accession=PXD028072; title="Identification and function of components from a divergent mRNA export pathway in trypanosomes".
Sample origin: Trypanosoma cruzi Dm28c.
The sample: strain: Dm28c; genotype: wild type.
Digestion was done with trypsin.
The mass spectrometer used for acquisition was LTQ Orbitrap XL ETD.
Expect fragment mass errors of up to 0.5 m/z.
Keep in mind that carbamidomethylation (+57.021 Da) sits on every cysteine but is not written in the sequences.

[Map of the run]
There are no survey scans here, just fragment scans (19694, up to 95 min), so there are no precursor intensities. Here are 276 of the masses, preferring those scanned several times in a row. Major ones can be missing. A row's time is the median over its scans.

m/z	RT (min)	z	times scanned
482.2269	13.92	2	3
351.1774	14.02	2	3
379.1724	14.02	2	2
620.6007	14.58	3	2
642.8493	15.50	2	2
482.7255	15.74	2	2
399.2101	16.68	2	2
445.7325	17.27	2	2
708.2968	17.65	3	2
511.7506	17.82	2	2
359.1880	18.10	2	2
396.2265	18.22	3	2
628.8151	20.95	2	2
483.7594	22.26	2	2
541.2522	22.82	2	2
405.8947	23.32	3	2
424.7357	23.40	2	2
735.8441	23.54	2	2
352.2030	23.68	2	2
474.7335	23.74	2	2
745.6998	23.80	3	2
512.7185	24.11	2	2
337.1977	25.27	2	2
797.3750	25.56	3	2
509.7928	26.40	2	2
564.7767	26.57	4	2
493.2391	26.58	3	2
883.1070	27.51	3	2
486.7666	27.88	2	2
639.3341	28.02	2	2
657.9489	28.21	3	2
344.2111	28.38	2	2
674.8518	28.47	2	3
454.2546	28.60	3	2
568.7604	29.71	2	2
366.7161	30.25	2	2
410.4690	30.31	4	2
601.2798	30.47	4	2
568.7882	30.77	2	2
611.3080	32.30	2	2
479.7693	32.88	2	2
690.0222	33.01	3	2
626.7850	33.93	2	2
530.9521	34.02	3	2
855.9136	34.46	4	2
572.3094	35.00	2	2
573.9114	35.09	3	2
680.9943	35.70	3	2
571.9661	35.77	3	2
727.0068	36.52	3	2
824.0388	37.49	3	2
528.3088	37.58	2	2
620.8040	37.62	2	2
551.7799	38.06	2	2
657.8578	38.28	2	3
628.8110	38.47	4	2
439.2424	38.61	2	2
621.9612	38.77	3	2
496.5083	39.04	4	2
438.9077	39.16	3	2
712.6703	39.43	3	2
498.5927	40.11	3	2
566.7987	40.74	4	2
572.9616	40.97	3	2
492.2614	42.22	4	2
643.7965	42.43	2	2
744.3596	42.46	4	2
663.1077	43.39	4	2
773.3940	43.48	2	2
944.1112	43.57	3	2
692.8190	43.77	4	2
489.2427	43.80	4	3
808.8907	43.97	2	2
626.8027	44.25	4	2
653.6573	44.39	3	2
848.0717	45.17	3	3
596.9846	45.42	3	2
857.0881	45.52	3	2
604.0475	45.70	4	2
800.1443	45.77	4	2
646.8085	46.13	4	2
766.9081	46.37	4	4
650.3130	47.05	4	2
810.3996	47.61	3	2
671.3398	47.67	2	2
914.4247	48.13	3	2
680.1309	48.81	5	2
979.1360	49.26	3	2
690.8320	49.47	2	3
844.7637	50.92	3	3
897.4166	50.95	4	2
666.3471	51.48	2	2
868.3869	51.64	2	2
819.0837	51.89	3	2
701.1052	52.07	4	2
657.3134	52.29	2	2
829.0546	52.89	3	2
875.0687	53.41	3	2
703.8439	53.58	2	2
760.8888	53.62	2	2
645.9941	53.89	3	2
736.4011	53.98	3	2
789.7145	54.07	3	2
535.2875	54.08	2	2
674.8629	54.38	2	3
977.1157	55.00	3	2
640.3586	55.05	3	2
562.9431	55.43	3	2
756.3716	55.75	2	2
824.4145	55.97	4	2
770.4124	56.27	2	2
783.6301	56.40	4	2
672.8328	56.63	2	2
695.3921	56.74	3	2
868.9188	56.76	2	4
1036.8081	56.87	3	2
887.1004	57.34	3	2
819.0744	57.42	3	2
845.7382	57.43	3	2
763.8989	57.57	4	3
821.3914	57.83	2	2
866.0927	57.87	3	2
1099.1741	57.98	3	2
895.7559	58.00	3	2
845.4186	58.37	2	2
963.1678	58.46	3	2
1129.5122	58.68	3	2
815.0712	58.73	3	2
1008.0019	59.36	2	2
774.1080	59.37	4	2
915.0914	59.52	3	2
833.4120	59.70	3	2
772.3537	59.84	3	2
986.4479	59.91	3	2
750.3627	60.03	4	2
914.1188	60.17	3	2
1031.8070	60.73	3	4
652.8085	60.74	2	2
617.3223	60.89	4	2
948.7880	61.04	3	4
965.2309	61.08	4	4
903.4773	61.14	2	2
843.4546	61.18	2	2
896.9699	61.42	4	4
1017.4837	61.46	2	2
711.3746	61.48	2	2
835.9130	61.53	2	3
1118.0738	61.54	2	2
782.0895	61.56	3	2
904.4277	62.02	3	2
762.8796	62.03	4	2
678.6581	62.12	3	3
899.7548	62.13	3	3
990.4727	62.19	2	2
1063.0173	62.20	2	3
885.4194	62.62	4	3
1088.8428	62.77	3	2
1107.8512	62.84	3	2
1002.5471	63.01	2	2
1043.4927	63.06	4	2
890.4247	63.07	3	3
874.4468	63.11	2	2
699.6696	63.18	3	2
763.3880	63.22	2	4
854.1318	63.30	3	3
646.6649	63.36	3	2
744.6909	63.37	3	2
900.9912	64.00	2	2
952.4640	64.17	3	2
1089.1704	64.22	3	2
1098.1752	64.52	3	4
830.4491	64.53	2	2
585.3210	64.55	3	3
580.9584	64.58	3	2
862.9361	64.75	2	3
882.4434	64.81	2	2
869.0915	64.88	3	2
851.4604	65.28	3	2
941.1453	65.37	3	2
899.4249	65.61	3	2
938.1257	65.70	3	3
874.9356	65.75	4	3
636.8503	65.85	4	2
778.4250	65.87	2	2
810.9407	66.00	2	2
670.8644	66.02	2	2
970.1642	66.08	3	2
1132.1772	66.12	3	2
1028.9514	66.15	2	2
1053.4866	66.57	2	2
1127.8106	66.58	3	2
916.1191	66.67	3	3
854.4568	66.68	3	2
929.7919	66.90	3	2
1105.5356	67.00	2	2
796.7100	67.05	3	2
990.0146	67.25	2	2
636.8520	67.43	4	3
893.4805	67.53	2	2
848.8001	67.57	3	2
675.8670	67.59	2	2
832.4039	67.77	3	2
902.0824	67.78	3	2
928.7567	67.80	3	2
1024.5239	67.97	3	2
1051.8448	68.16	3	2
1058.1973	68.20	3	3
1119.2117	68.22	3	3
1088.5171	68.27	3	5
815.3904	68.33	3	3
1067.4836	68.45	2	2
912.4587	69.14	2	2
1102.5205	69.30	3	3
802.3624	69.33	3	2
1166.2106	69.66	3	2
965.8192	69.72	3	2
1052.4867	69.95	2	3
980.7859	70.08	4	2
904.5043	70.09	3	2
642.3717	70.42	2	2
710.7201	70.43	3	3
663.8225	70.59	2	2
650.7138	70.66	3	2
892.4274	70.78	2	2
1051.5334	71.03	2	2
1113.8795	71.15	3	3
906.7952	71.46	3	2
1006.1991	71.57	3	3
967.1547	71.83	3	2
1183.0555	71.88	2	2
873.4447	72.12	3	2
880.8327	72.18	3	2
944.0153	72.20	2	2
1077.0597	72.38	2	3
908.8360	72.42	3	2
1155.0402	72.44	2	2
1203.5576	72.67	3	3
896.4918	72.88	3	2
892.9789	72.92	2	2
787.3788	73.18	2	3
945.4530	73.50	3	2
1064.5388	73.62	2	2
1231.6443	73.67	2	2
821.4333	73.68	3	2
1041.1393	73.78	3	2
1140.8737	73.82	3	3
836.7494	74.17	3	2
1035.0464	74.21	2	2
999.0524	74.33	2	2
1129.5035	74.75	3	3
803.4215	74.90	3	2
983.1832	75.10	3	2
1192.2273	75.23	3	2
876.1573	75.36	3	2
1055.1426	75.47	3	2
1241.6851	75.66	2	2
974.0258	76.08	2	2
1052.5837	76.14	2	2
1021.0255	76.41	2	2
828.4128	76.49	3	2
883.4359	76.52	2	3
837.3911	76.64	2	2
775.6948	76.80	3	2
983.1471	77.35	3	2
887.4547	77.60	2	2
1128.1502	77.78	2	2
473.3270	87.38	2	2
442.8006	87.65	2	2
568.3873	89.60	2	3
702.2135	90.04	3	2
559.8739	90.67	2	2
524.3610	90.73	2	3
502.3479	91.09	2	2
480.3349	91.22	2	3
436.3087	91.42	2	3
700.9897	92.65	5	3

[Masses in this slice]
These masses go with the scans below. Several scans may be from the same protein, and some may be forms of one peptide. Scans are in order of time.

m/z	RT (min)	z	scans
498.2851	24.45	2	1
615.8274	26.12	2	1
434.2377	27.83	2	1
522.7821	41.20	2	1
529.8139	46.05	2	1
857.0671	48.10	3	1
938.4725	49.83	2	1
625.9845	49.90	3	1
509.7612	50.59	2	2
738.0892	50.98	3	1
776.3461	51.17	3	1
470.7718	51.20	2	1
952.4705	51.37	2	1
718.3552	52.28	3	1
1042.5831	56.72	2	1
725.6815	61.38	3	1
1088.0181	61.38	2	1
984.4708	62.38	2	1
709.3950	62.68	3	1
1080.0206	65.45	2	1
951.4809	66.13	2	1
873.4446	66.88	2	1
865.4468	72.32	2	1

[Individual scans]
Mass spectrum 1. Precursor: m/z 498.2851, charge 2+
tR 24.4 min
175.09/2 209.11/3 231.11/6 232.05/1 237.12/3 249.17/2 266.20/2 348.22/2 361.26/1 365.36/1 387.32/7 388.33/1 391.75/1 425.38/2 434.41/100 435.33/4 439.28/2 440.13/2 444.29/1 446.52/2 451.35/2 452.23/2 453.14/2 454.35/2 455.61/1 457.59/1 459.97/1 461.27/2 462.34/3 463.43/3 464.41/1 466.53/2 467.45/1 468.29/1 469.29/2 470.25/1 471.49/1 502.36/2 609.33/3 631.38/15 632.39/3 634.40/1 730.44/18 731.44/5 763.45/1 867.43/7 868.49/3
Peak assignments: {"434.41": "y7++", "730.44": "y6+", "631.38": "y5+", "867.43": "y7+", "387.32": "y3+", "731.44": "y6+ 13C", "632.39": "y5+ 13C", "868.49": "y7+ 13C", "609.33": "b5+", "502.36": "y4+", "348.22": "b3-NH3+", "388.33": "y3+ 13C"}
Leading candidate: KHVEDIVR 99%
Protein: Tyrosine aminotransferase (P33447)

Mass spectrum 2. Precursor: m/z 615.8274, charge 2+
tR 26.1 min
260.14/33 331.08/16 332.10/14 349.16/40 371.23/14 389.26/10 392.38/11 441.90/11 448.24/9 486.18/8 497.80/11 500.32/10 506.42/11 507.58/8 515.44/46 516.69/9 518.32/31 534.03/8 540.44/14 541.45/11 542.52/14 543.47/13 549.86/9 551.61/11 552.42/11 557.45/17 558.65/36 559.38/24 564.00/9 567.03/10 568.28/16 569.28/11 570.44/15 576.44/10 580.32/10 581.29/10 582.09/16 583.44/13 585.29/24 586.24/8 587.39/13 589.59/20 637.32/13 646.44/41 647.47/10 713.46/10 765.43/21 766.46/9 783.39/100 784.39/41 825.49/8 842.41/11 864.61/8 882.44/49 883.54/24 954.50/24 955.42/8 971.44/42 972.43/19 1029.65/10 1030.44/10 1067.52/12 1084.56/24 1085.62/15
Peak assignments: {"783.39": "y6+", "882.44": "y7+", "515.44": "y8++", "971.44": "b8+", "784.39": "y6+ 13C", "646.44": "y5+", "349.16": "b3+", "558.65": "y9++", "260.14": "y2+", "518.32": "y4+", "1084.56": "b9+", "883.54": "y7+ 13C", "585.29": "b5+", "765.43": "y6-H2O+", "972.43": "b8+ 13C", "568.28": "b5-NH3+", "331.08": "b3-H2O+", "1085.62": "b9+ 13C", "371.23": "y3-H2O+", "1067.52": "b9-NH3+", "392.38": "y6++", "441.90": "y7++", "842.41": "b7+", "500.32": "y4-H2O+", "1029.65": "y8+", "647.47": "y5+ 13C", "713.46": "b6+", "389.26": "y3+", "448.24": "b4+", "825.49": "b7-NH3+", "586.24": "b5+ 13C"}
Leading candidate: NSFVHKEELK 99%
Protein: Tyrosine aminotransferase (P33447)

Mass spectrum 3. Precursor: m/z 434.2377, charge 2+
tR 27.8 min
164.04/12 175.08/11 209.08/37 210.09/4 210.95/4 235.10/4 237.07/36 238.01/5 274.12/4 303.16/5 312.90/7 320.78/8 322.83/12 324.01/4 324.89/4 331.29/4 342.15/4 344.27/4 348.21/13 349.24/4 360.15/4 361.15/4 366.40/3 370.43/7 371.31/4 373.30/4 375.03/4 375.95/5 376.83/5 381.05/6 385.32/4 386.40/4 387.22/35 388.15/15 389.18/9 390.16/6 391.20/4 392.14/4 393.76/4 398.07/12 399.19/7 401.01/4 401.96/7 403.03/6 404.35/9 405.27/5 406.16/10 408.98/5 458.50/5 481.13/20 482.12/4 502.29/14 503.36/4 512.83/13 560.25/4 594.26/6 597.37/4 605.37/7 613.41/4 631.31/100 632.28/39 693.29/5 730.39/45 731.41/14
Against scan 1, the neutral mass is about 128.09 Da lighter. Recurring here: that scan's y3+, y4+, y5+ and y6+. Moved by the same mass: scan 1's b5+ to 481.13 (b4+ here).
Peak assignments: {"631.31": "y5+", "730.39": "y6+", "632.28": "y5+ 13C", "209.08": "a2+", "237.07": "b2+", "387.22": "y3+", "481.13": "b4+", "502.29": "y4+", "731.41": "y6+ 13C", "348.21": "b3-H2O+", "175.08": "y1+", "594.26": "b5+", "693.29": "b6+", "482.12": "b4+ 13C", "503.36": "y4+ 13C", "274.12": "y2+"}
Leading candidate: HVEDIVR 99%
Protein: Tyrosine aminotransferase (P33447)

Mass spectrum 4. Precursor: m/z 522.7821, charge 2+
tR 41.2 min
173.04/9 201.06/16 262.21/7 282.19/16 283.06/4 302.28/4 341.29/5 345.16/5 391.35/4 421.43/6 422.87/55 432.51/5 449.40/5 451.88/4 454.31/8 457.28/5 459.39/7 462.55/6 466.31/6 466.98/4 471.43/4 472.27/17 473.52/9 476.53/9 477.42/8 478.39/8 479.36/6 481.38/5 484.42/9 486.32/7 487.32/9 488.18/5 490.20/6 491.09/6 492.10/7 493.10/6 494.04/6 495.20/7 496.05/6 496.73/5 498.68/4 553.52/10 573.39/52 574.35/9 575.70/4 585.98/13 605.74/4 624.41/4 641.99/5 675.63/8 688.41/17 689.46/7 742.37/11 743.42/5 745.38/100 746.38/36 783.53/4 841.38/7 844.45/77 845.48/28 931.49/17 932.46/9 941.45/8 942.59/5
Peak assignments: {"745.38": "y7+", "844.45": "y8+", "422.87": "y8++", "573.39": "y5+", "746.38": "y7+ 13C", "845.48": "y8+ 13C", "931.49": "y9+", "688.41": "y6+", "472.27": "b5+", "282.19": "b3-H2O+", "201.06": "b2+", "173.04": "a2+", "574.35": "y5+ 13C", "932.46": "y9+ 13C", "454.31": "b5-H2O+", "689.46": "y6+ 13C", "262.21": "y2+", "466.31": "y9++", "783.53": "b8+"}
Leading candidate: LSVGDPTLDK 99%
Protein: Tyrosine aminotransferase (P33447)

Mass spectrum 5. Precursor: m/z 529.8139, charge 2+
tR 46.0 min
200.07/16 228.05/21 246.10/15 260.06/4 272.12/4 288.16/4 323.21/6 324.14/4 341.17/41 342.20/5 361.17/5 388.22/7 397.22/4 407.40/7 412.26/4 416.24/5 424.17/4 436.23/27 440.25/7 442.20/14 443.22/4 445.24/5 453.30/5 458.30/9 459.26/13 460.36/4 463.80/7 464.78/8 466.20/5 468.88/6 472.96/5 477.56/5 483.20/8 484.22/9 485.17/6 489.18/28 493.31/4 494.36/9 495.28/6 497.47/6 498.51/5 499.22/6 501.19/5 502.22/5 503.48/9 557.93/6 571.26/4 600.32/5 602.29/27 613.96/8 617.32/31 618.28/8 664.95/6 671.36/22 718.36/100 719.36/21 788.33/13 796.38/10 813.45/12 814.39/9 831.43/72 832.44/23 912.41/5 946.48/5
Peak assignments: {"718.36": "y7+", "831.43": "y8+", "341.17": "b3+", "617.32": "y6+", "832.44": "y8+ 13C", "671.36": "b7+", "719.36": "y7+ 13C", "228.05": "b2+", "200.07": "a2+", "442.20": "b4+", "459.26": "y4+", "813.45": "y8-H2O+", "618.28": "y6+ 13C", "388.22": "y3+", "323.21": "b3-H2O+", "416.24": "y8++", "912.41": "b9+", "260.06": "y2+", "460.36": "y4+ 13C", "424.17": "b4-H2O+", "443.22": "b4+ 13C"}
Leading candidate: NLLTSAAQIK 99%
Protein: Tyrosine aminotransferase (P33447)

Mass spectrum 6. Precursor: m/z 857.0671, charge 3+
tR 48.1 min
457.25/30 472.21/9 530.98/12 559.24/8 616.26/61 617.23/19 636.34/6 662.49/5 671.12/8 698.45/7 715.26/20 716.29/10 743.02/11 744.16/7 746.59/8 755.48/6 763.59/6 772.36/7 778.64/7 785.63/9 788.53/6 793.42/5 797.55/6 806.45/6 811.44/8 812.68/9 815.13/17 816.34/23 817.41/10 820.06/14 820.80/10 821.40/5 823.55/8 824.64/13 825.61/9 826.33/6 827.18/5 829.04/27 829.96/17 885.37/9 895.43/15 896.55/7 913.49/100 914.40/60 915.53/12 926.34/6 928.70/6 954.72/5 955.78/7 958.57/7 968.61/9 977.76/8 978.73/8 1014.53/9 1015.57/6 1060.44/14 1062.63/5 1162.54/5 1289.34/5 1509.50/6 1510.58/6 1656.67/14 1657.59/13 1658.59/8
Peak assignments: {"913.49": "y9+", "616.26": "y6+", "914.40": "y9+ 13C", "457.25": "y9++", "829.04": "b14++", "816.34": "y8+", "715.26": "y7+", "617.23": "y6+ 13C", "895.43": "y9-H2O+", "1656.67": "b14+", "1060.44": "y10+", "1657.59": "b14+ 13C", "530.98": "y10++", "716.29": "y7+ 13C", "817.41": "y8+ 13C", "1014.53": "b9+", "885.37": "b8+", "968.61": "b17-H2O++", "472.21": "y4+", "977.76": "b17++", "559.24": "y5+", "896.55": "y9-H2O+ 13C", "698.45": "y13++", "1510.58": "b13+ 13C", "755.48": "b13++", "1509.50": "b13+", "1015.57": "b9+ 13C", "636.34": "b11-H2O++", "1162.54": "b21++"}
Leading candidate: LKEAIDSQECDGYFPTVGSPEAR 99%
Protein: Tyrosine aminotransferase (P33447) (or a close relative)

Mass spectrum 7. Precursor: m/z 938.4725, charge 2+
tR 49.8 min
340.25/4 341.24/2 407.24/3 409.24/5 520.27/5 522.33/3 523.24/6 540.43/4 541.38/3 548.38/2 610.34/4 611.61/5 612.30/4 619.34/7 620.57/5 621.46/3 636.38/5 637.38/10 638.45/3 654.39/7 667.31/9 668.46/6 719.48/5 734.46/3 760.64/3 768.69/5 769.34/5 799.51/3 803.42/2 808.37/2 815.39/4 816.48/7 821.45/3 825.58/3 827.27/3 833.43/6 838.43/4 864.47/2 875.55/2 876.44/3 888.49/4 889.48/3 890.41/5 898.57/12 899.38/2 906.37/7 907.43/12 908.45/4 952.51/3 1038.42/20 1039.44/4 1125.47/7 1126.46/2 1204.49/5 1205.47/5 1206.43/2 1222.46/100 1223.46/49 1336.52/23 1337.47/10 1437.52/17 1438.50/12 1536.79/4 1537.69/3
Peak assignments: {"1222.46": "y11+", "1223.46": "y11+ 13C", "1336.52": "y12+", "1038.42": "y9+", "1437.52": "y13+", "1438.50": "y13+ 13C", "907.43": "y8-NH3+", "1337.47": "y12+ 13C", "637.38": "b6-NH3+", "667.31": "y6+", "1125.47": "y10+", "906.37": "y8-H2O+", "654.39": "b6+", "523.24": "y4+", "1204.49": "y11-H2O+", "636.38": "b6-H2O+", "719.48": "y13++", "409.24": "y3+", "1536.79": "y14+", "838.43": "b8+", "340.25": "b3+", "540.43": "b5+", "908.45": "y8-NH3+ 13C", "1039.44": "y9+ 13C", "610.34": "y5+", "827.27": "y7+", "952.51": "b9+", "1537.69": "y14+ 13C", "638.45": "b6-NH3+ 13C", "821.45": "b8-NH3+", "522.33": "b5-H2O+", "734.46": "b7-NH3+", "1126.46": "y10+ 13C"}
Leading candidate: LLIVTNPSNPCGSNFSR 99%
Protein: Tyrosine aminotransferase (P33447)

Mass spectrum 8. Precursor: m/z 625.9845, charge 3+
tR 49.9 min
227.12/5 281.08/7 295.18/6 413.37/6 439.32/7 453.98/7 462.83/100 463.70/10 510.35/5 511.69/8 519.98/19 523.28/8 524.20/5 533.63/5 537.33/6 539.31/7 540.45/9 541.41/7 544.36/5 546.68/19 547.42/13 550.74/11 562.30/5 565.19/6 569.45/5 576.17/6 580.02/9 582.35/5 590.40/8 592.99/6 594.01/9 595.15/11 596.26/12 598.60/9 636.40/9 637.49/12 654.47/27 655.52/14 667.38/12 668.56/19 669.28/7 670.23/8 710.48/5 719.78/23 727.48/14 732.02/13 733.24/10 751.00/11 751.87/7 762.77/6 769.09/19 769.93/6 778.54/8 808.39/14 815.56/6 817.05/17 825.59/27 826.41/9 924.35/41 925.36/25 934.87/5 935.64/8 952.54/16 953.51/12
The same neutral mass as scan 7, in a different charge state and at about the same time. Recurring here: that scan's b5+, b6+, b9+, y4+, y6+ and y13++.
Peak assignments: {"462.83": "y8++", "924.35": "y8+", "825.59": "y15++", "654.47": "b6+", "925.36": "y8+ 13C", "719.78": "y13++", "668.56": "b13-H2O++ or y12++", "769.09": "y14++", "519.98": "y9++", "952.54": "b9+", "655.52": "b6+ 13C", "808.39": "b15++", "953.51": "b9+ 13C", "667.38": "y6+", "596.26": "b11-H2O++", "636.40": "b6-H2O+", "540.45": "b5+", "523.28": "y4+", "439.32": "b4+", "227.12": "b2+"}
Leading candidate: LLIVTNPSNPCGSNFSR 99%
Protein: Tyrosine aminotransferase (P33447)

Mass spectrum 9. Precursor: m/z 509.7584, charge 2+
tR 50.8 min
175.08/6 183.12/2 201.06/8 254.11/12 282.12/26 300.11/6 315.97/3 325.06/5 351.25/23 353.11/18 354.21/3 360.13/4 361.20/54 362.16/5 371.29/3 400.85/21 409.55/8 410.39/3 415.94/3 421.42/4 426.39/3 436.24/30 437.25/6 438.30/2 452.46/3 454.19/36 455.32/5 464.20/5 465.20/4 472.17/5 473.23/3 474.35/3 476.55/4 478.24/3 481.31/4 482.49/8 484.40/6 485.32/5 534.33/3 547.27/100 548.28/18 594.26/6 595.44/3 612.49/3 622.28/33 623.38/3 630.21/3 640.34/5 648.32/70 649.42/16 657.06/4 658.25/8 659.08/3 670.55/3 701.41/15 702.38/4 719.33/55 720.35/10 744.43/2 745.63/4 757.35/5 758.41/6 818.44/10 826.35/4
Peak assignments: {"547.27": "y3+", "648.32": "y4+", "719.33": "y5+", "361.20": "y2+", "454.19": "b5-H2O+", "436.24": "y7-H2O++", "282.12": "b3-H2O+", "351.25": "y5-H2O++", "400.85": "y6-H2O++", "548.28": "y3+ 13C", "353.11": "b4-H2O+", "649.42": "y4+ 13C", "701.41": "y5-H2O+", "818.44": "y6+", "720.35": "y5+ 13C", "409.55": "y6++", "201.06": "b2+", "658.25": "b6+", "300.11": "b3+", "175.08": "y1+", "472.17": "b5+", "640.34": "b6-H2O+", "455.32": "b5-H2O+ 13C", "362.16": "y2+ 13C", "826.35": "b7-H2O+", "354.21": "b4-H2O+ 13C", "371.29": "b4+", "659.08": "b6+ 13C", "183.12": "b2-H2O+"}
Leading candidate: EAVATWWR 99%
Protein: Tyrosine aminotransferase (P33447)

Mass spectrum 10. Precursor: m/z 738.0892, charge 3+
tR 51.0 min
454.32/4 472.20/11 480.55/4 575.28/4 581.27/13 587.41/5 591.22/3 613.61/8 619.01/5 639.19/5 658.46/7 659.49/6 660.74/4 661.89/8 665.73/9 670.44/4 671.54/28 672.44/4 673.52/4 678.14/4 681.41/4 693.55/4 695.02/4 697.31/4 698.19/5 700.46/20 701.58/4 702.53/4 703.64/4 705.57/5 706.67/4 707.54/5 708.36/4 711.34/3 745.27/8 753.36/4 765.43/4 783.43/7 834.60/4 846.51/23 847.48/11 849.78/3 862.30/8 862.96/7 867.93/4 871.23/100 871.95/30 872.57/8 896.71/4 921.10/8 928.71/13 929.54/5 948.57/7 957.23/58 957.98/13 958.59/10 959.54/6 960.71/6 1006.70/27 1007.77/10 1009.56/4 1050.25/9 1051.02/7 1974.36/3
Against scan 4, this peptide measures about 1167.70 Da heavier. Recurring here: scan 4's b5+ and b8+. Shifted by that mass, divided by the ion's charge: that scan's y8++ to 1006.70 (y19++ here), y9++ to 1050.25 (y20++ here).
Peak assignments: {"871.23": "y16++", "957.23": "y18++", "671.54": "y19+++", "1006.70": "y19++", "846.51": "y8+", "700.46": "y20+++", "928.71": "y17++", "581.27": "y16+++", "847.48": "y8+ 13C", "472.20": "b5+", "1050.25": "y20++", "665.73": "y19-H2O+++ or y19-NH3+++", "745.27": "y7+", "862.30": "y16-H2O++ or y16-NH3++", "783.43": "b8+", "658.46": "y6+", "587.41": "y5+", "765.43": "b8-H2O+", "670.44": "b7+", "1009.56": "b10-NH3+", "480.55": "y9++", "454.32": "b5-H2O+"}
Leading candidate: LSVGDPTLDKNLLTSAAQIKK 99%
Protein: Tyrosine aminotransferase (P33447)

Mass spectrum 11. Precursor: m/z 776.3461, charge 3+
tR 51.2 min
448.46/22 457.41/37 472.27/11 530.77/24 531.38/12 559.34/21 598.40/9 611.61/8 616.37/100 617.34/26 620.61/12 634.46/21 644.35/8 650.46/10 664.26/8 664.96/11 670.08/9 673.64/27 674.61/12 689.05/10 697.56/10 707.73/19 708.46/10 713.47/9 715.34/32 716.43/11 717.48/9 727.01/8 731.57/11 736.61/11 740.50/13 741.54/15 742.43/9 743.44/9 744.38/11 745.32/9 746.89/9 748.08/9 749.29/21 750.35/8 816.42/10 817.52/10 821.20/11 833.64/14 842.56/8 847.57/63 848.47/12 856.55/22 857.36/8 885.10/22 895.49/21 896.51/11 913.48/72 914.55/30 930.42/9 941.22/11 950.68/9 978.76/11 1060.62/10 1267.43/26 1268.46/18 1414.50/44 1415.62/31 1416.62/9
Peak assignments: {"616.37": "y6+", "913.48": "y9+", "847.57": "b15-H2O++", "1414.50": "b12+", "457.41": "y9++", "715.34": "y7+", "1415.62": "b12+ 13C", "914.55": "y9+ 13C", "617.34": "y6+ 13C", "1267.43": "b11+", "530.77": "y10++", "885.10": "b16++", "856.55": "b15++", "895.49": "y9-H2O+", "634.46": "b11++", "559.34": "y5+", "707.73": "b12++", "1268.46": "b11+ 13C", "716.43": "y7+ 13C", "896.51": "y9-H2O+ 13C", "472.27": "y4+", "816.42": "y8+", "1060.62": "y10+", "644.35": "b6+", "842.56": "y15++"}
Leading candidate: EAIDSQECNGYFPTVGSPEAR 90%
Protein: Tyrosine aminotransferase (P33447)

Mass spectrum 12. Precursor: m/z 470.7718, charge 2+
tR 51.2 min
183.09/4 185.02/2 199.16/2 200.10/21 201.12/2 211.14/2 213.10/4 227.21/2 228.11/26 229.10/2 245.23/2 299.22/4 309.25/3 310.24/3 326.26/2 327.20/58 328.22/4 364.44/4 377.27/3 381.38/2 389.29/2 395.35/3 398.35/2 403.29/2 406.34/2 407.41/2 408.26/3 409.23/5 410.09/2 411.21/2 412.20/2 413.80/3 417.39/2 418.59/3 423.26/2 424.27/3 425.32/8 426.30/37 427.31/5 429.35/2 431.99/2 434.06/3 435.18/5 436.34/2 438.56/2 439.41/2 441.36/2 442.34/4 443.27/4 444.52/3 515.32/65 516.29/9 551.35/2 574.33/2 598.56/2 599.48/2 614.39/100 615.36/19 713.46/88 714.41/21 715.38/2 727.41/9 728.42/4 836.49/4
Peak assignments: {"614.39": "y5+", "713.46": "y6+", "515.32": "y4+", "327.20": "b3+", "426.30": "b4+", "228.11": "b2+", "200.10": "a2+", "714.41": "y6+ 13C", "615.36": "y5+ 13C", "516.29": "y4+ 13C", "409.23": "b4-NH3+", "427.31": "b4+ 13C", "299.22": "a3+", "413.80": "y7++", "310.24": "b3-NH3+", "408.26": "b4-H2O+", "309.25": "b3-H2O+", "398.35": "a4+"}
Leading candidate: NLVVPGWR 99%
Protein: Tyrosine aminotransferase (P33447)

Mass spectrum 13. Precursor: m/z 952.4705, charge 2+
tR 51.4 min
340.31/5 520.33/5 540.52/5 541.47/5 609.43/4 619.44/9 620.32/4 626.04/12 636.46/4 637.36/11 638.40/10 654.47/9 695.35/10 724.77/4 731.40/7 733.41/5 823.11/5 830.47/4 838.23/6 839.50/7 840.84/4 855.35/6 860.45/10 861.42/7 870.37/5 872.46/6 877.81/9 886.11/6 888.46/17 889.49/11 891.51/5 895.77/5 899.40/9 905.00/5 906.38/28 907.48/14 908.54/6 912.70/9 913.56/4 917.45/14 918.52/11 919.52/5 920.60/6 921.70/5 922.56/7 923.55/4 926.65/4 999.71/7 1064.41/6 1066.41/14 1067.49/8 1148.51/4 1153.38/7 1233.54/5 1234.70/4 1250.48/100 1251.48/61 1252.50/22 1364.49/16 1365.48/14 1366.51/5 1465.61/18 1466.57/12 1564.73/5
Peak assignments: {"1250.48": "y11+", "1251.48": "y11+ 13C", "1465.61": "y13+", "1364.49": "y12+", "1365.48": "y12+ 13C", "1066.41": "y9+", "1466.57": "y13+ 13C", "626.04": "y11++", "637.36": "b6-NH3+", "695.35": "y6+", "654.47": "b6+", "1067.49": "y9+ 13C", "1153.38": "y10+", "839.50": "y15++", "838.23": "y7-NH3+", "855.35": "y7+", "540.52": "b5+", "1564.73": "y14+", "1233.54": "y11-NH3+", "340.31": "b3+", "733.41": "b7-H2O+", "636.46": "b6-H2O+", "1234.70": "y11-NH3+ 13C"}
Leading candidate: LLIVTNPSNPCGSNFS[Formyl]R 45%; else LLIVTNPSNPCGS[Formyl]NFSR 45%; else something else 10%
Protein: Tyrosine aminotransferase (P33447)

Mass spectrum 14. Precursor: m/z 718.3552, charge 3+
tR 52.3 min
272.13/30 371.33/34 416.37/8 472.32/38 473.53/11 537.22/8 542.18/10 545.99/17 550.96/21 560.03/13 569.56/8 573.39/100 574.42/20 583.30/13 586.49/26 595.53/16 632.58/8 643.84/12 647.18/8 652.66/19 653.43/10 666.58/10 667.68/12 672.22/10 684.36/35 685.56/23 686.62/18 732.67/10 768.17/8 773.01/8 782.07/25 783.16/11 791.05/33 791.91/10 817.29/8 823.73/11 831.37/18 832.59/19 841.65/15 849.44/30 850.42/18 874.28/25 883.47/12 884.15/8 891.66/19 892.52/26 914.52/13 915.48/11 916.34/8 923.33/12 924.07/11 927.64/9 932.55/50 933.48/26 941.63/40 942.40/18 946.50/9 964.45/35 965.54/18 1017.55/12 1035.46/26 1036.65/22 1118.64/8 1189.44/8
Peak assignments: {"573.39": "y5+", "932.55": "b9+", "941.63": "b18++", "472.32": "y4+", "684.36": "b7+", "964.45": "y8+", "371.33": "y3+", "791.05": "b15++", "849.44": "y7+", "272.13": "y2+", "933.48": "b9+ 13C", "586.49": "b12-H2O++", "1035.46": "y9+", "782.07": "b15-H2O++", "550.96": "b11-H2O++", "574.42": "y5+ 13C", "832.59": "b16-H2O++ or y7-NH3+", "850.42": "y7+ 13C", "965.54": "y8+ 13C", "831.37": "b8+", "595.53": "b12++", "841.65": "b16++", "583.30": "b6+", "914.52": "b9-H2O+", "560.03": "b11++", "1017.55": "y9-H2O+", "643.84": "b13-H2O++", "946.50": "y8-H2O+", "1189.44": "b12+", "1118.64": "b11+", "416.37": "b8++"}
Leading candidate: GKDPNATFTSVADFETTVPR 99%
Protein: Tyrosine aminotransferase (P33447)

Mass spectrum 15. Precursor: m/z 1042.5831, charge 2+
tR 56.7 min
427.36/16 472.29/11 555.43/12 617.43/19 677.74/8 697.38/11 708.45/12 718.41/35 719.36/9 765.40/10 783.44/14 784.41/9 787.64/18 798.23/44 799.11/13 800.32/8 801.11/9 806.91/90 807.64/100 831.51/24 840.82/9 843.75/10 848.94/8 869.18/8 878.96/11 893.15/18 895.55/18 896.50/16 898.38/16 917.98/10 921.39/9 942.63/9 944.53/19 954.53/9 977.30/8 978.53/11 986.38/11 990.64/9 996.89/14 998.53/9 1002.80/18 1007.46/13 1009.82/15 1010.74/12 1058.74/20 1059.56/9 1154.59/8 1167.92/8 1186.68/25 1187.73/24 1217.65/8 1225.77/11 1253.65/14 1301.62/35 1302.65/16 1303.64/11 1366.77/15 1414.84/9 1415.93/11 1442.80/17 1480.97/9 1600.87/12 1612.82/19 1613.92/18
Compared with scan 10, this peptide measures about 128.09 Da lighter. Recurring here: scan 10's b5+ and b8+. Moved by the same mass, divided by the ion's charge: scan 10's y7+ to 617.43 (y6+ here), y8+ to 718.41 (y7+ here), y16++ to 806.91 (y15++ here), y18++ to 893.15 (y17++ here), y19++ to 942.63 (y18++ here).
Peak assignments: {"806.91": "y15++", "798.23": "y15-H2O++", "718.41": "y7+", "1301.62": "y12+", "1186.68": "y11+", "831.51": "y8+", "1058.74": "y10+", "1612.82": "y15+", "944.53": "y9+", "617.43": "y6+", "1613.92": "y15+ 13C", "893.15": "y17++", "898.38": "b9+", "1302.65": "y12+ 13C", "1366.77": "b13+", "1253.65": "b12+", "783.44": "b8+", "472.29": "b5+", "765.40": "b8-H2O+", "719.36": "y7+ 13C", "1059.56": "y10+ 13C", "1414.84": "y13+", "942.63": "y18++", "998.53": "a10+"}
Leading candidate: LSVGDPTLDKNLLTSAAQIK 99%
Protein: Tyrosine aminotransferase (P33447)

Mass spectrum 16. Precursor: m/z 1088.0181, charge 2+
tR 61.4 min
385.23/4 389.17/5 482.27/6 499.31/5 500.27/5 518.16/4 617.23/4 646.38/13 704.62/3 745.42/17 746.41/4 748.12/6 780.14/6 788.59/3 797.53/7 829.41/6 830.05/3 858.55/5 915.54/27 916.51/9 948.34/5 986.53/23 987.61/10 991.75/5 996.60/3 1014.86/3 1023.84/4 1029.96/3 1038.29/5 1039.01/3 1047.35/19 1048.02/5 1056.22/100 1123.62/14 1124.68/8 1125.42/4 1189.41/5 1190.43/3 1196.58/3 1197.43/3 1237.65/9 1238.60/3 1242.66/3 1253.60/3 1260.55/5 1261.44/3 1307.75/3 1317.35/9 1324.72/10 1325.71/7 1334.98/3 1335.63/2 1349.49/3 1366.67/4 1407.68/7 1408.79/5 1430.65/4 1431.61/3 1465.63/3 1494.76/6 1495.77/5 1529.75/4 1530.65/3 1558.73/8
Peak assignments: {"915.54": "y8+", "986.53": "y9+", "745.42": "y6+", "1123.62": "y10+", "646.38": "y5+", "987.61": "y9+ 13C", "1324.72": "y12+", "1317.35": "b12+", "916.51": "y8+ 13C", "1237.65": "y11+", "1124.68": "y10+ 13C", "1558.73": "y14+", "1325.71": "y12+ 13C", "829.41": "y15++", "482.27": "y4-NH3+", "1260.55": "b11+", "858.55": "y7+", "499.31": "y4+", "1189.41": "b10+", "746.41": "y6+ 13C", "617.23": "b5+", "518.16": "b4+", "1529.75": "b14+", "1430.65": "b13+", "1261.44": "b11+ 13C", "1238.60": "y11+ 13C", "1307.75": "y12-NH3+", "1431.61": "b13+ 13C", "1190.43": "b10+ 13C", "1530.65": "b14+ 13C"}
Leading candidate: [Acetyl]-SSWDVSM[Oxidation]SNHAGLVFNPIR 99%
Protein: Tyrosine aminotransferase (P33447)

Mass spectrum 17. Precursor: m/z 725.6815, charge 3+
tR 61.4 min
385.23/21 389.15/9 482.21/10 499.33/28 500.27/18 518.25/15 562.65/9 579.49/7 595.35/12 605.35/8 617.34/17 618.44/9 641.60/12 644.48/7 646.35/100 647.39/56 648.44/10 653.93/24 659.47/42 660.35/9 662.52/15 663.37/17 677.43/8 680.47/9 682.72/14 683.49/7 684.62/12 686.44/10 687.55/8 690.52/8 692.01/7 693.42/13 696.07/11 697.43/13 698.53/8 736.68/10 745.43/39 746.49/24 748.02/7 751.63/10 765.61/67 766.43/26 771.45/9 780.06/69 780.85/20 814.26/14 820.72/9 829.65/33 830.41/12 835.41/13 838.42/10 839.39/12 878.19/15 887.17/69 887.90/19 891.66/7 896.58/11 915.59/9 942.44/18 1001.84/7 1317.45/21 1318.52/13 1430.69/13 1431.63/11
The same neutral mass as scan 16, at another charge and at about the same time. Recurring here: scan 16's b5+, b12+, b13+, y4+, y5+, y6+, y8+ and y15++.
Peak assignments: {"646.35": "y5+", "780.06": "y14++", "887.17": "y16++", "765.61": "b14++", "659.47": "b12++", "745.43": "y6+", "829.65": "y15++", "499.33": "y4+", "653.93": "y17+++ or y12-H2O++", "746.49": "y6+ 13C", "385.23": "y3+", "1317.45": "b12+", "617.34": "b5+", "518.25": "b4+", "682.72": "y18+++", "1318.52": "b12+ 13C", "1430.69": "b13+", "595.35": "b10++", "1431.63": "b13+ 13C", "736.68": "y13++", "915.59": "y8+", "618.44": "b5+ 13C", "562.65": "y10++"}
Leading candidate: [Acetyl]-SSWDVSM[Oxidation]SNHAGLVFNPIR 99%
Protein: Tyrosine aminotransferase (P33447)

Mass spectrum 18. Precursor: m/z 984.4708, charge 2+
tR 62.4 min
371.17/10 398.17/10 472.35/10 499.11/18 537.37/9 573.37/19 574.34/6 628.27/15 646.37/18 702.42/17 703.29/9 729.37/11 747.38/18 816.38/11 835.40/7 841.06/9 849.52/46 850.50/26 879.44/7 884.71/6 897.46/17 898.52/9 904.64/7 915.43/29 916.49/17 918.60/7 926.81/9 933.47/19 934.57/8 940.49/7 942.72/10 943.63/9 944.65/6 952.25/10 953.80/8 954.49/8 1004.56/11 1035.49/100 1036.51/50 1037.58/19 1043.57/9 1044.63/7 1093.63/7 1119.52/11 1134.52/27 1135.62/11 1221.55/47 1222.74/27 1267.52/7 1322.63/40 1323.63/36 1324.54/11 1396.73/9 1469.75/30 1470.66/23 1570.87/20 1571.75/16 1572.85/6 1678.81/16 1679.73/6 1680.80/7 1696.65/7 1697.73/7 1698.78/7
Relative to scan 14, the neutral mass is about 185.12 Da lighter. Recurring here: scan 14's y3+, y4+, y5+, y7+ and y9+. Moved by the same mass: scan 14's b6+ to 398.17 (b4+ here), b7+ to 499.11 (b5+ here), b8+ to 646.37 (b6+ here), b9+ to 747.38 (b7+ here), b11+ to 933.47 (b9+ here).
Peak assignments: {"1035.49": "y9+", "1036.51": "y9+ 13C", "1221.55": "y11+", "849.52": "y7+", "1322.63": "y12+", "1323.63": "y12+ 13C", "1469.75": "y13+", "915.43": "b9-H2O+", "1134.52": "y10+", "1222.74": "y11+ 13C", "850.50": "y7+ 13C", "1470.66": "y13+ 13C", "1570.87": "y14+", "573.37": "y5+", "933.47": "b9+", "646.37": "b6+", "747.38": "b7+", "499.11": "b5+", "702.42": "y6+", "1571.75": "y14+ 13C", "1678.81": "b16-H2O+", "628.27": "b6-H2O+", "729.37": "b7-H2O+", "816.38": "b8-H2O+", "1135.62": "y10+ 13C", "1004.56": "b10+", "1119.52": "b11+", "371.17": "y3+", "472.35": "y4+", "398.17": "b4+", "703.29": "y6+ 13C", "934.57": "b9+ 13C", "1696.65": "b16+", "1697.73": "b16+ 13C", "574.34": "y5+ 13C"}
Leading candidate: DPNATFTSVADFETTVPR 99%
Protein: Tyrosine aminotransferase (P33447)

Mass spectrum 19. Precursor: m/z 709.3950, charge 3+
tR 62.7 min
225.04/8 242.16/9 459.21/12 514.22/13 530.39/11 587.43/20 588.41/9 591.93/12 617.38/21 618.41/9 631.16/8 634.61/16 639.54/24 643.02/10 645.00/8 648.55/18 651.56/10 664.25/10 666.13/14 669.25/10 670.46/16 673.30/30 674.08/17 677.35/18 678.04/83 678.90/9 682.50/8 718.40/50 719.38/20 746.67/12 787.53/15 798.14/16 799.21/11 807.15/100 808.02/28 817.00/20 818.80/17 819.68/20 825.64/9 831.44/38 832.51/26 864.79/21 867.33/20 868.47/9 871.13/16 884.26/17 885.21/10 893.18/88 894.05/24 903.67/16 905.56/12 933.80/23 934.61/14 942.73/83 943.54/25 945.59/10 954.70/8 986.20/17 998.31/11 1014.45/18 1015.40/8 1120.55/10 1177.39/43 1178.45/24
Relative to scan 15, the neutral mass is about 42.01 Da heavier. Shared peaks include scan 15's y6+, y7+, y8+, y15++, y17++ and y18++. Shifted by that mass: that scan's b5+ to 514.22.
Peak assignments: {"807.15": "y15++", "893.18": "y17++", "942.73": "y18++", "718.40": "y7+", "831.44": "y8+", "832.51": "y8+ 13C", "864.79": "y16++", "617.38": "y6+", "719.38": "y7+ 13C", "648.55": "b12++", "986.20": "y19++", "514.22": "b5+", "591.93": "b11++", "459.21": "y4+", "530.39": "y5+", "651.56": "y12++", "825.64": "b16-H2O++ or b8+", "242.16": "y2-H2O+", "618.41": "y6+ 13C", "225.04": "b2-H2O+"}
Leading candidate: [Acetyl]-LSVGDPTLDKNLLTSAAQIK 80%; else something else 20%
Protein: Tyrosine aminotransferase (P33447), if the peptide is right

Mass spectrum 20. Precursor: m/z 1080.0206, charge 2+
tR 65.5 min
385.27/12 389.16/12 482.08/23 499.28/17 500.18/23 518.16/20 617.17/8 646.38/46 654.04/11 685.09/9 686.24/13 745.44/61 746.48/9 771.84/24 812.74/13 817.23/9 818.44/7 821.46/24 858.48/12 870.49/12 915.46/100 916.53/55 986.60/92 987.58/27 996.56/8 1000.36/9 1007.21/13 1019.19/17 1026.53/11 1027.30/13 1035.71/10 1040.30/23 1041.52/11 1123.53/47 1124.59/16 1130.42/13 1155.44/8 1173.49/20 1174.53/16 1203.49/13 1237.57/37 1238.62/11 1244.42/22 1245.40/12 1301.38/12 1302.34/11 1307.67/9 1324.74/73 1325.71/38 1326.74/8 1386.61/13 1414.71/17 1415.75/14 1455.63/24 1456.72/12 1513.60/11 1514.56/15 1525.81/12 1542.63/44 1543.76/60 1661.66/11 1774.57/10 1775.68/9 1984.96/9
Compared with scan 16, this peptide measures about 15.99 Da lighter. Shared peaks include scan 16's y5+, y6+, y7+, y8+, y9+, y10+, y11+ and y12+. Moved by the same mass: that scan's b10+ to 1173.49, b11+ to 1244.42, b12+ to 1301.38, b13+ to 1414.71, b14+ to 1513.60.
Peak assignments: {"915.46": "y8+", "986.60": "y9+", "1324.74": "y12+", "745.44": "y6+", "916.53": "y8+ 13C", "1123.53": "y10+", "646.38": "y5+", "1542.63": "y14+", "1325.71": "y12+ 13C", "1237.57": "y11+", "987.58": "y9+ 13C", "821.46": "y15++", "771.84": "y14++", "1455.63": "y13+", "500.18": "b4-H2O+", "1244.42": "b11+", "518.16": "b4+", "1173.49": "b10+", "1414.71": "b13+", "499.28": "y4+", "1174.53": "b10+ 13C", "1124.59": "y10+ 13C", "1415.75": "b13+ 13C", "1386.61": "a13+", "686.24": "b6-H2O+", "1301.38": "b12+", "858.48": "y7+", "385.27": "y3+", "1525.81": "y14-NH3+", "1245.40": "b11+ 13C", "1456.72": "y13+ 13C", "1238.62": "y11+ 13C", "654.04": "y12-H2O++", "1513.60": "b14+", "1302.34": "b12+ 13C", "1774.57": "b16+", "1984.96": "b18+", "1775.68": "b16+ 13C", "1307.67": "y12-NH3+", "817.23": "b7-H2O+", "746.48": "y6+ 13C", "617.17": "b5+", "1155.44": "b10-H2O+"}
Leading candidate: [Acetyl]-SSWDVSMSNHAGLVFNPIR 99%
Protein: Tyrosine aminotransferase (P33447)

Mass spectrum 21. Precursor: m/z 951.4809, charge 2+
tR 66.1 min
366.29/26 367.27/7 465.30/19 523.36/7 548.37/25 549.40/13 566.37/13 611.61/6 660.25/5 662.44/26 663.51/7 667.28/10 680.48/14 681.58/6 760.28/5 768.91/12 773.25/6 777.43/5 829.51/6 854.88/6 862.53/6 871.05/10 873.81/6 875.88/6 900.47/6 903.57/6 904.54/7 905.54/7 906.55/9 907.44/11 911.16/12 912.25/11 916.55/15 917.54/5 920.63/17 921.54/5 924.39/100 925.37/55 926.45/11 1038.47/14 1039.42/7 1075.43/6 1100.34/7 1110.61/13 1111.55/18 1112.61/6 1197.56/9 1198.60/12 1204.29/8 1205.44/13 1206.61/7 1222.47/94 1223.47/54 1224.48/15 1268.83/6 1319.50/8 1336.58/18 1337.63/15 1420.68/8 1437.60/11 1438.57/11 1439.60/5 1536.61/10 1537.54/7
Compared with scan 8, this peptide measures about 26.02 Da heavier. The peaks in common include that scan's y4+, y6+, y8+ and y14++. Moved by the same mass: scan 8's b4+ to 465.30, b5+ to 566.37, b6+ to 680.48.
Peak assignments: {"924.39": "y8+", "1222.47": "y11+", "925.37": "y8+ 13C", "1223.47": "y11+ 13C", "662.44": "b6-H2O+", "366.29": "b3+", "548.37": "b5-H2O+", "465.30": "b4+", "1336.58": "y12+", "1337.63": "y12+ 13C", "680.48": "b6+", "1038.47": "y9+", "1205.44": "y11-NH3+", "566.37": "b5+", "768.91": "y14++", "907.44": "y8-NH3+", "1437.60": "y13+", "1438.57": "y13+ 13C", "1536.61": "y14+", "667.28": "y6+", "1420.68": "y13-NH3+", "1319.50": "y12-NH3+", "367.27": "b3+ 13C", "1039.42": "y9+ 13C", "1537.54": "y14+ 13C", "523.36": "y4+", "1206.61": "y11-NH3+ 13C", "681.58": "b6+ 13C", "777.43": "b7+"}
Leading candidate: [Delta:H(2)C(2)]-LLIVTNPSNPCGSNFSR 85%; else something else 15%
Protein: Tyrosine aminotransferase (P33447)

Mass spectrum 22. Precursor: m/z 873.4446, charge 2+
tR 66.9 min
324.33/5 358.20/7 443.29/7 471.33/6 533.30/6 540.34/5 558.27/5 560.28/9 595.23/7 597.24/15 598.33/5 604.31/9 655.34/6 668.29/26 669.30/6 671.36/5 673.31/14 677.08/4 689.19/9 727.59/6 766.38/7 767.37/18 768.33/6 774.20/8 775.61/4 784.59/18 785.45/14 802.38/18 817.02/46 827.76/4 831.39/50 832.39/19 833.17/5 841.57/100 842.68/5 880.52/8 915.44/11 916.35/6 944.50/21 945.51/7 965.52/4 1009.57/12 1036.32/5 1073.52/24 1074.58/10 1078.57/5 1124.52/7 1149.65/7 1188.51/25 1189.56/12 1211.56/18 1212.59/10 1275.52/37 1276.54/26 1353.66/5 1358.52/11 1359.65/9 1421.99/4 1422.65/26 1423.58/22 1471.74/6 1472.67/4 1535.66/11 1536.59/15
Peak assignments: {"831.39": "y7+", "817.02": "y14++", "1275.52": "y11+", "668.29": "y6+", "1276.54": "y11+ 13C", "1422.65": "y12+", "1188.51": "y10+", "1073.52": "y9+", "1423.58": "y12+ 13C", "944.50": "y8+", "832.39": "y7+ 13C", "802.38": "b7+", "597.24": "y5+", "673.31": "b6+", "1189.56": "y10+ 13C", "915.44": "b8+", "1535.66": "y13+", "1074.58": "y9+ 13C", "945.51": "y8+ 13C", "1149.65": "b10+", "443.29": "a4+", "471.33": "b4+", "655.34": "b6-H2O+", "669.30": "y6+ 13C", "916.35": "b8+ 13C", "1353.66": "b12+", "598.33": "y5+ 13C", "1078.57": "b9+", "558.27": "b5+", "324.33": "b3+"}
Leading candidate: LPLFSDEIYAGM[Oxidation]VFK 99%
Protein: Tyrosine aminotransferase (P33447)

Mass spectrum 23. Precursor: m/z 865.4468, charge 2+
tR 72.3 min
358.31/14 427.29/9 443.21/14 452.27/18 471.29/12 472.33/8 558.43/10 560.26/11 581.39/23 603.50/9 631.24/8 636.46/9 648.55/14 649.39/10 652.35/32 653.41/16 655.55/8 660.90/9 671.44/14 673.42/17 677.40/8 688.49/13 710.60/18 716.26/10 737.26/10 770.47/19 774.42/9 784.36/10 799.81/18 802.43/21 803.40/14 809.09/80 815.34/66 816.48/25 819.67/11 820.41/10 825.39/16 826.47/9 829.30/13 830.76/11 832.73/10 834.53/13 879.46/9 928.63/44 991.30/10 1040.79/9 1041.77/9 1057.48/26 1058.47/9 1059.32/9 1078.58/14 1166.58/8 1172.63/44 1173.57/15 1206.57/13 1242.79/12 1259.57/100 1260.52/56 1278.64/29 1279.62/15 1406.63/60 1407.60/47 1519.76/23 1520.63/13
Compared with scan 22, the neutral mass is about 16.00 Da lighter. Shared peaks include scan 22's b4+, b5+, b6+, b7+ and b9+. Shifted by that mass: that scan's y5+ to 581.39, y6+ to 652.35, y7+ to 815.34, y8+ to 928.63, y9+ to 1057.48.
Peak assignments: {"1259.57": "y11+", "809.09": "y14++", "815.34": "y7+", "1406.63": "y12+", "1260.52": "y11+ 13C", "1407.60": "y12+ 13C", "1172.63": "y10+", "928.63": "y8+", "652.35": "y6+", "1057.48": "y9+", "816.48": "y7+ 13C", "1519.76": "y13+", "581.39": "y5+", "802.43": "b7+", "673.42": "b6+", "653.41": "y6+ 13C", "1173.57": "y10+ 13C", "1078.58": "b9+", "803.40": "b7+ 13C", "443.21": "a4+", "1206.57": "b11+", "1520.63": "y13+ 13C", "471.29": "b4+", "784.36": "b7-H2O+", "558.43": "b5+", "1058.47": "y9+ 13C"}
Leading candidate: LPLFSDEIYAGMVFK 99%
Protein: Tyrosine aminotransferase (P33447)

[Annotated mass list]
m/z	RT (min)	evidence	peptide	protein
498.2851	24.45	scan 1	KHVEDIVR	Tyrosine aminotransferase (P33447)
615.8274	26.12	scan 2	NSFVHKEELK	Tyrosine aminotransferase (P33447)
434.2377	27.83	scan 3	HVEDIVR	Tyrosine aminotransferase (P33447)
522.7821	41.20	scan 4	LSVGDPTLDK	Tyrosine aminotransferase (P33447)
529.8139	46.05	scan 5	NLLTSAAQIK	Tyrosine aminotransferase (P33447)
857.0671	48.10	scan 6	LKEAIDSQECDGYFPTVGSPEAR	Tyrosine aminotransferase (P33447) (or a close relative)
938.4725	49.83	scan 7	LLIVTNPSNPCGSNFSR	Tyrosine aminotransferase (P33447)
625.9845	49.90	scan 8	LLIVTNPSNPCGSNFSR	Tyrosine aminotransferase (P33447)
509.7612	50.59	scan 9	EAVATWWR	Tyrosine aminotransferase (P33447)
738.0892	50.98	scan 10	LSVGDPTLDKNLLTSAAQIKK	Tyrosine aminotransferase (P33447)
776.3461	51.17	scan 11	EAIDSQECNGYFPTVGSPEAR	Tyrosine aminotransferase (P33447)
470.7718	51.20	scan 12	NLVVPGWR	Tyrosine aminotransferase (P33447)
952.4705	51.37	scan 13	LLIVTNPSNPCGSNFS[Formyl]R (site uncertain)	Tyrosine aminotransferase (P33447)
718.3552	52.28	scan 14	GKDPNATFTSVADFETTVPR	Tyrosine aminotransferase (P33447)
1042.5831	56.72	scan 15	LSVGDPTLDKNLLTSAAQIK	Tyrosine aminotransferase (P33447)
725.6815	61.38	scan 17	[Acetyl]-SSWDVSM[Oxidation]SNHAGLVFNPIR	Tyrosine aminotransferase (P33447)
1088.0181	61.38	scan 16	[Acetyl]-SSWDVSM[Oxidation]SNHAGLVFNPIR	Tyrosine aminotransferase (P33447)
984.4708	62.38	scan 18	DPNATFTSVADFETTVPR	Tyrosine aminotransferase (P33447)
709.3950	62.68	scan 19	[Acetyl]-LSVGDPTLDKNLLTSAAQIK (uncertain)	Tyrosine aminotransferase (P33447), if the peptide is right
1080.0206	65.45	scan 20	[Acetyl]-SSWDVSMSNHAGLVFNPIR	Tyrosine aminotransferase (P33447)
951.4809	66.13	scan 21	[Delta:H(2)C(2)]-LLIVTNPSNPCGSNFSR	Tyrosine aminotransferase (P33447)
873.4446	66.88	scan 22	LPLFSDEIYAGM[Oxidation]VFK	Tyrosine aminotransferase (P33447)
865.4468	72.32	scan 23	LPLFSDEIYAGMVFK	Tyrosine aminotransferase (P33447)

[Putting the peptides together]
- Scans 1, 2, 3, 4, 5, 6, 7, 8, 9, 10, 11, 12, 13, 14, 15, 16, 17, 18, 20, 21, 22 and 23: 16 peptides of Tyrosine aminotransferase (P33447). These scans cover residues 2-20, 38-99, 180-204, 211-245 and 254-261 of its 416 residues. 1 of the peptides could also come from a close relative. Scan 19 may belong here too.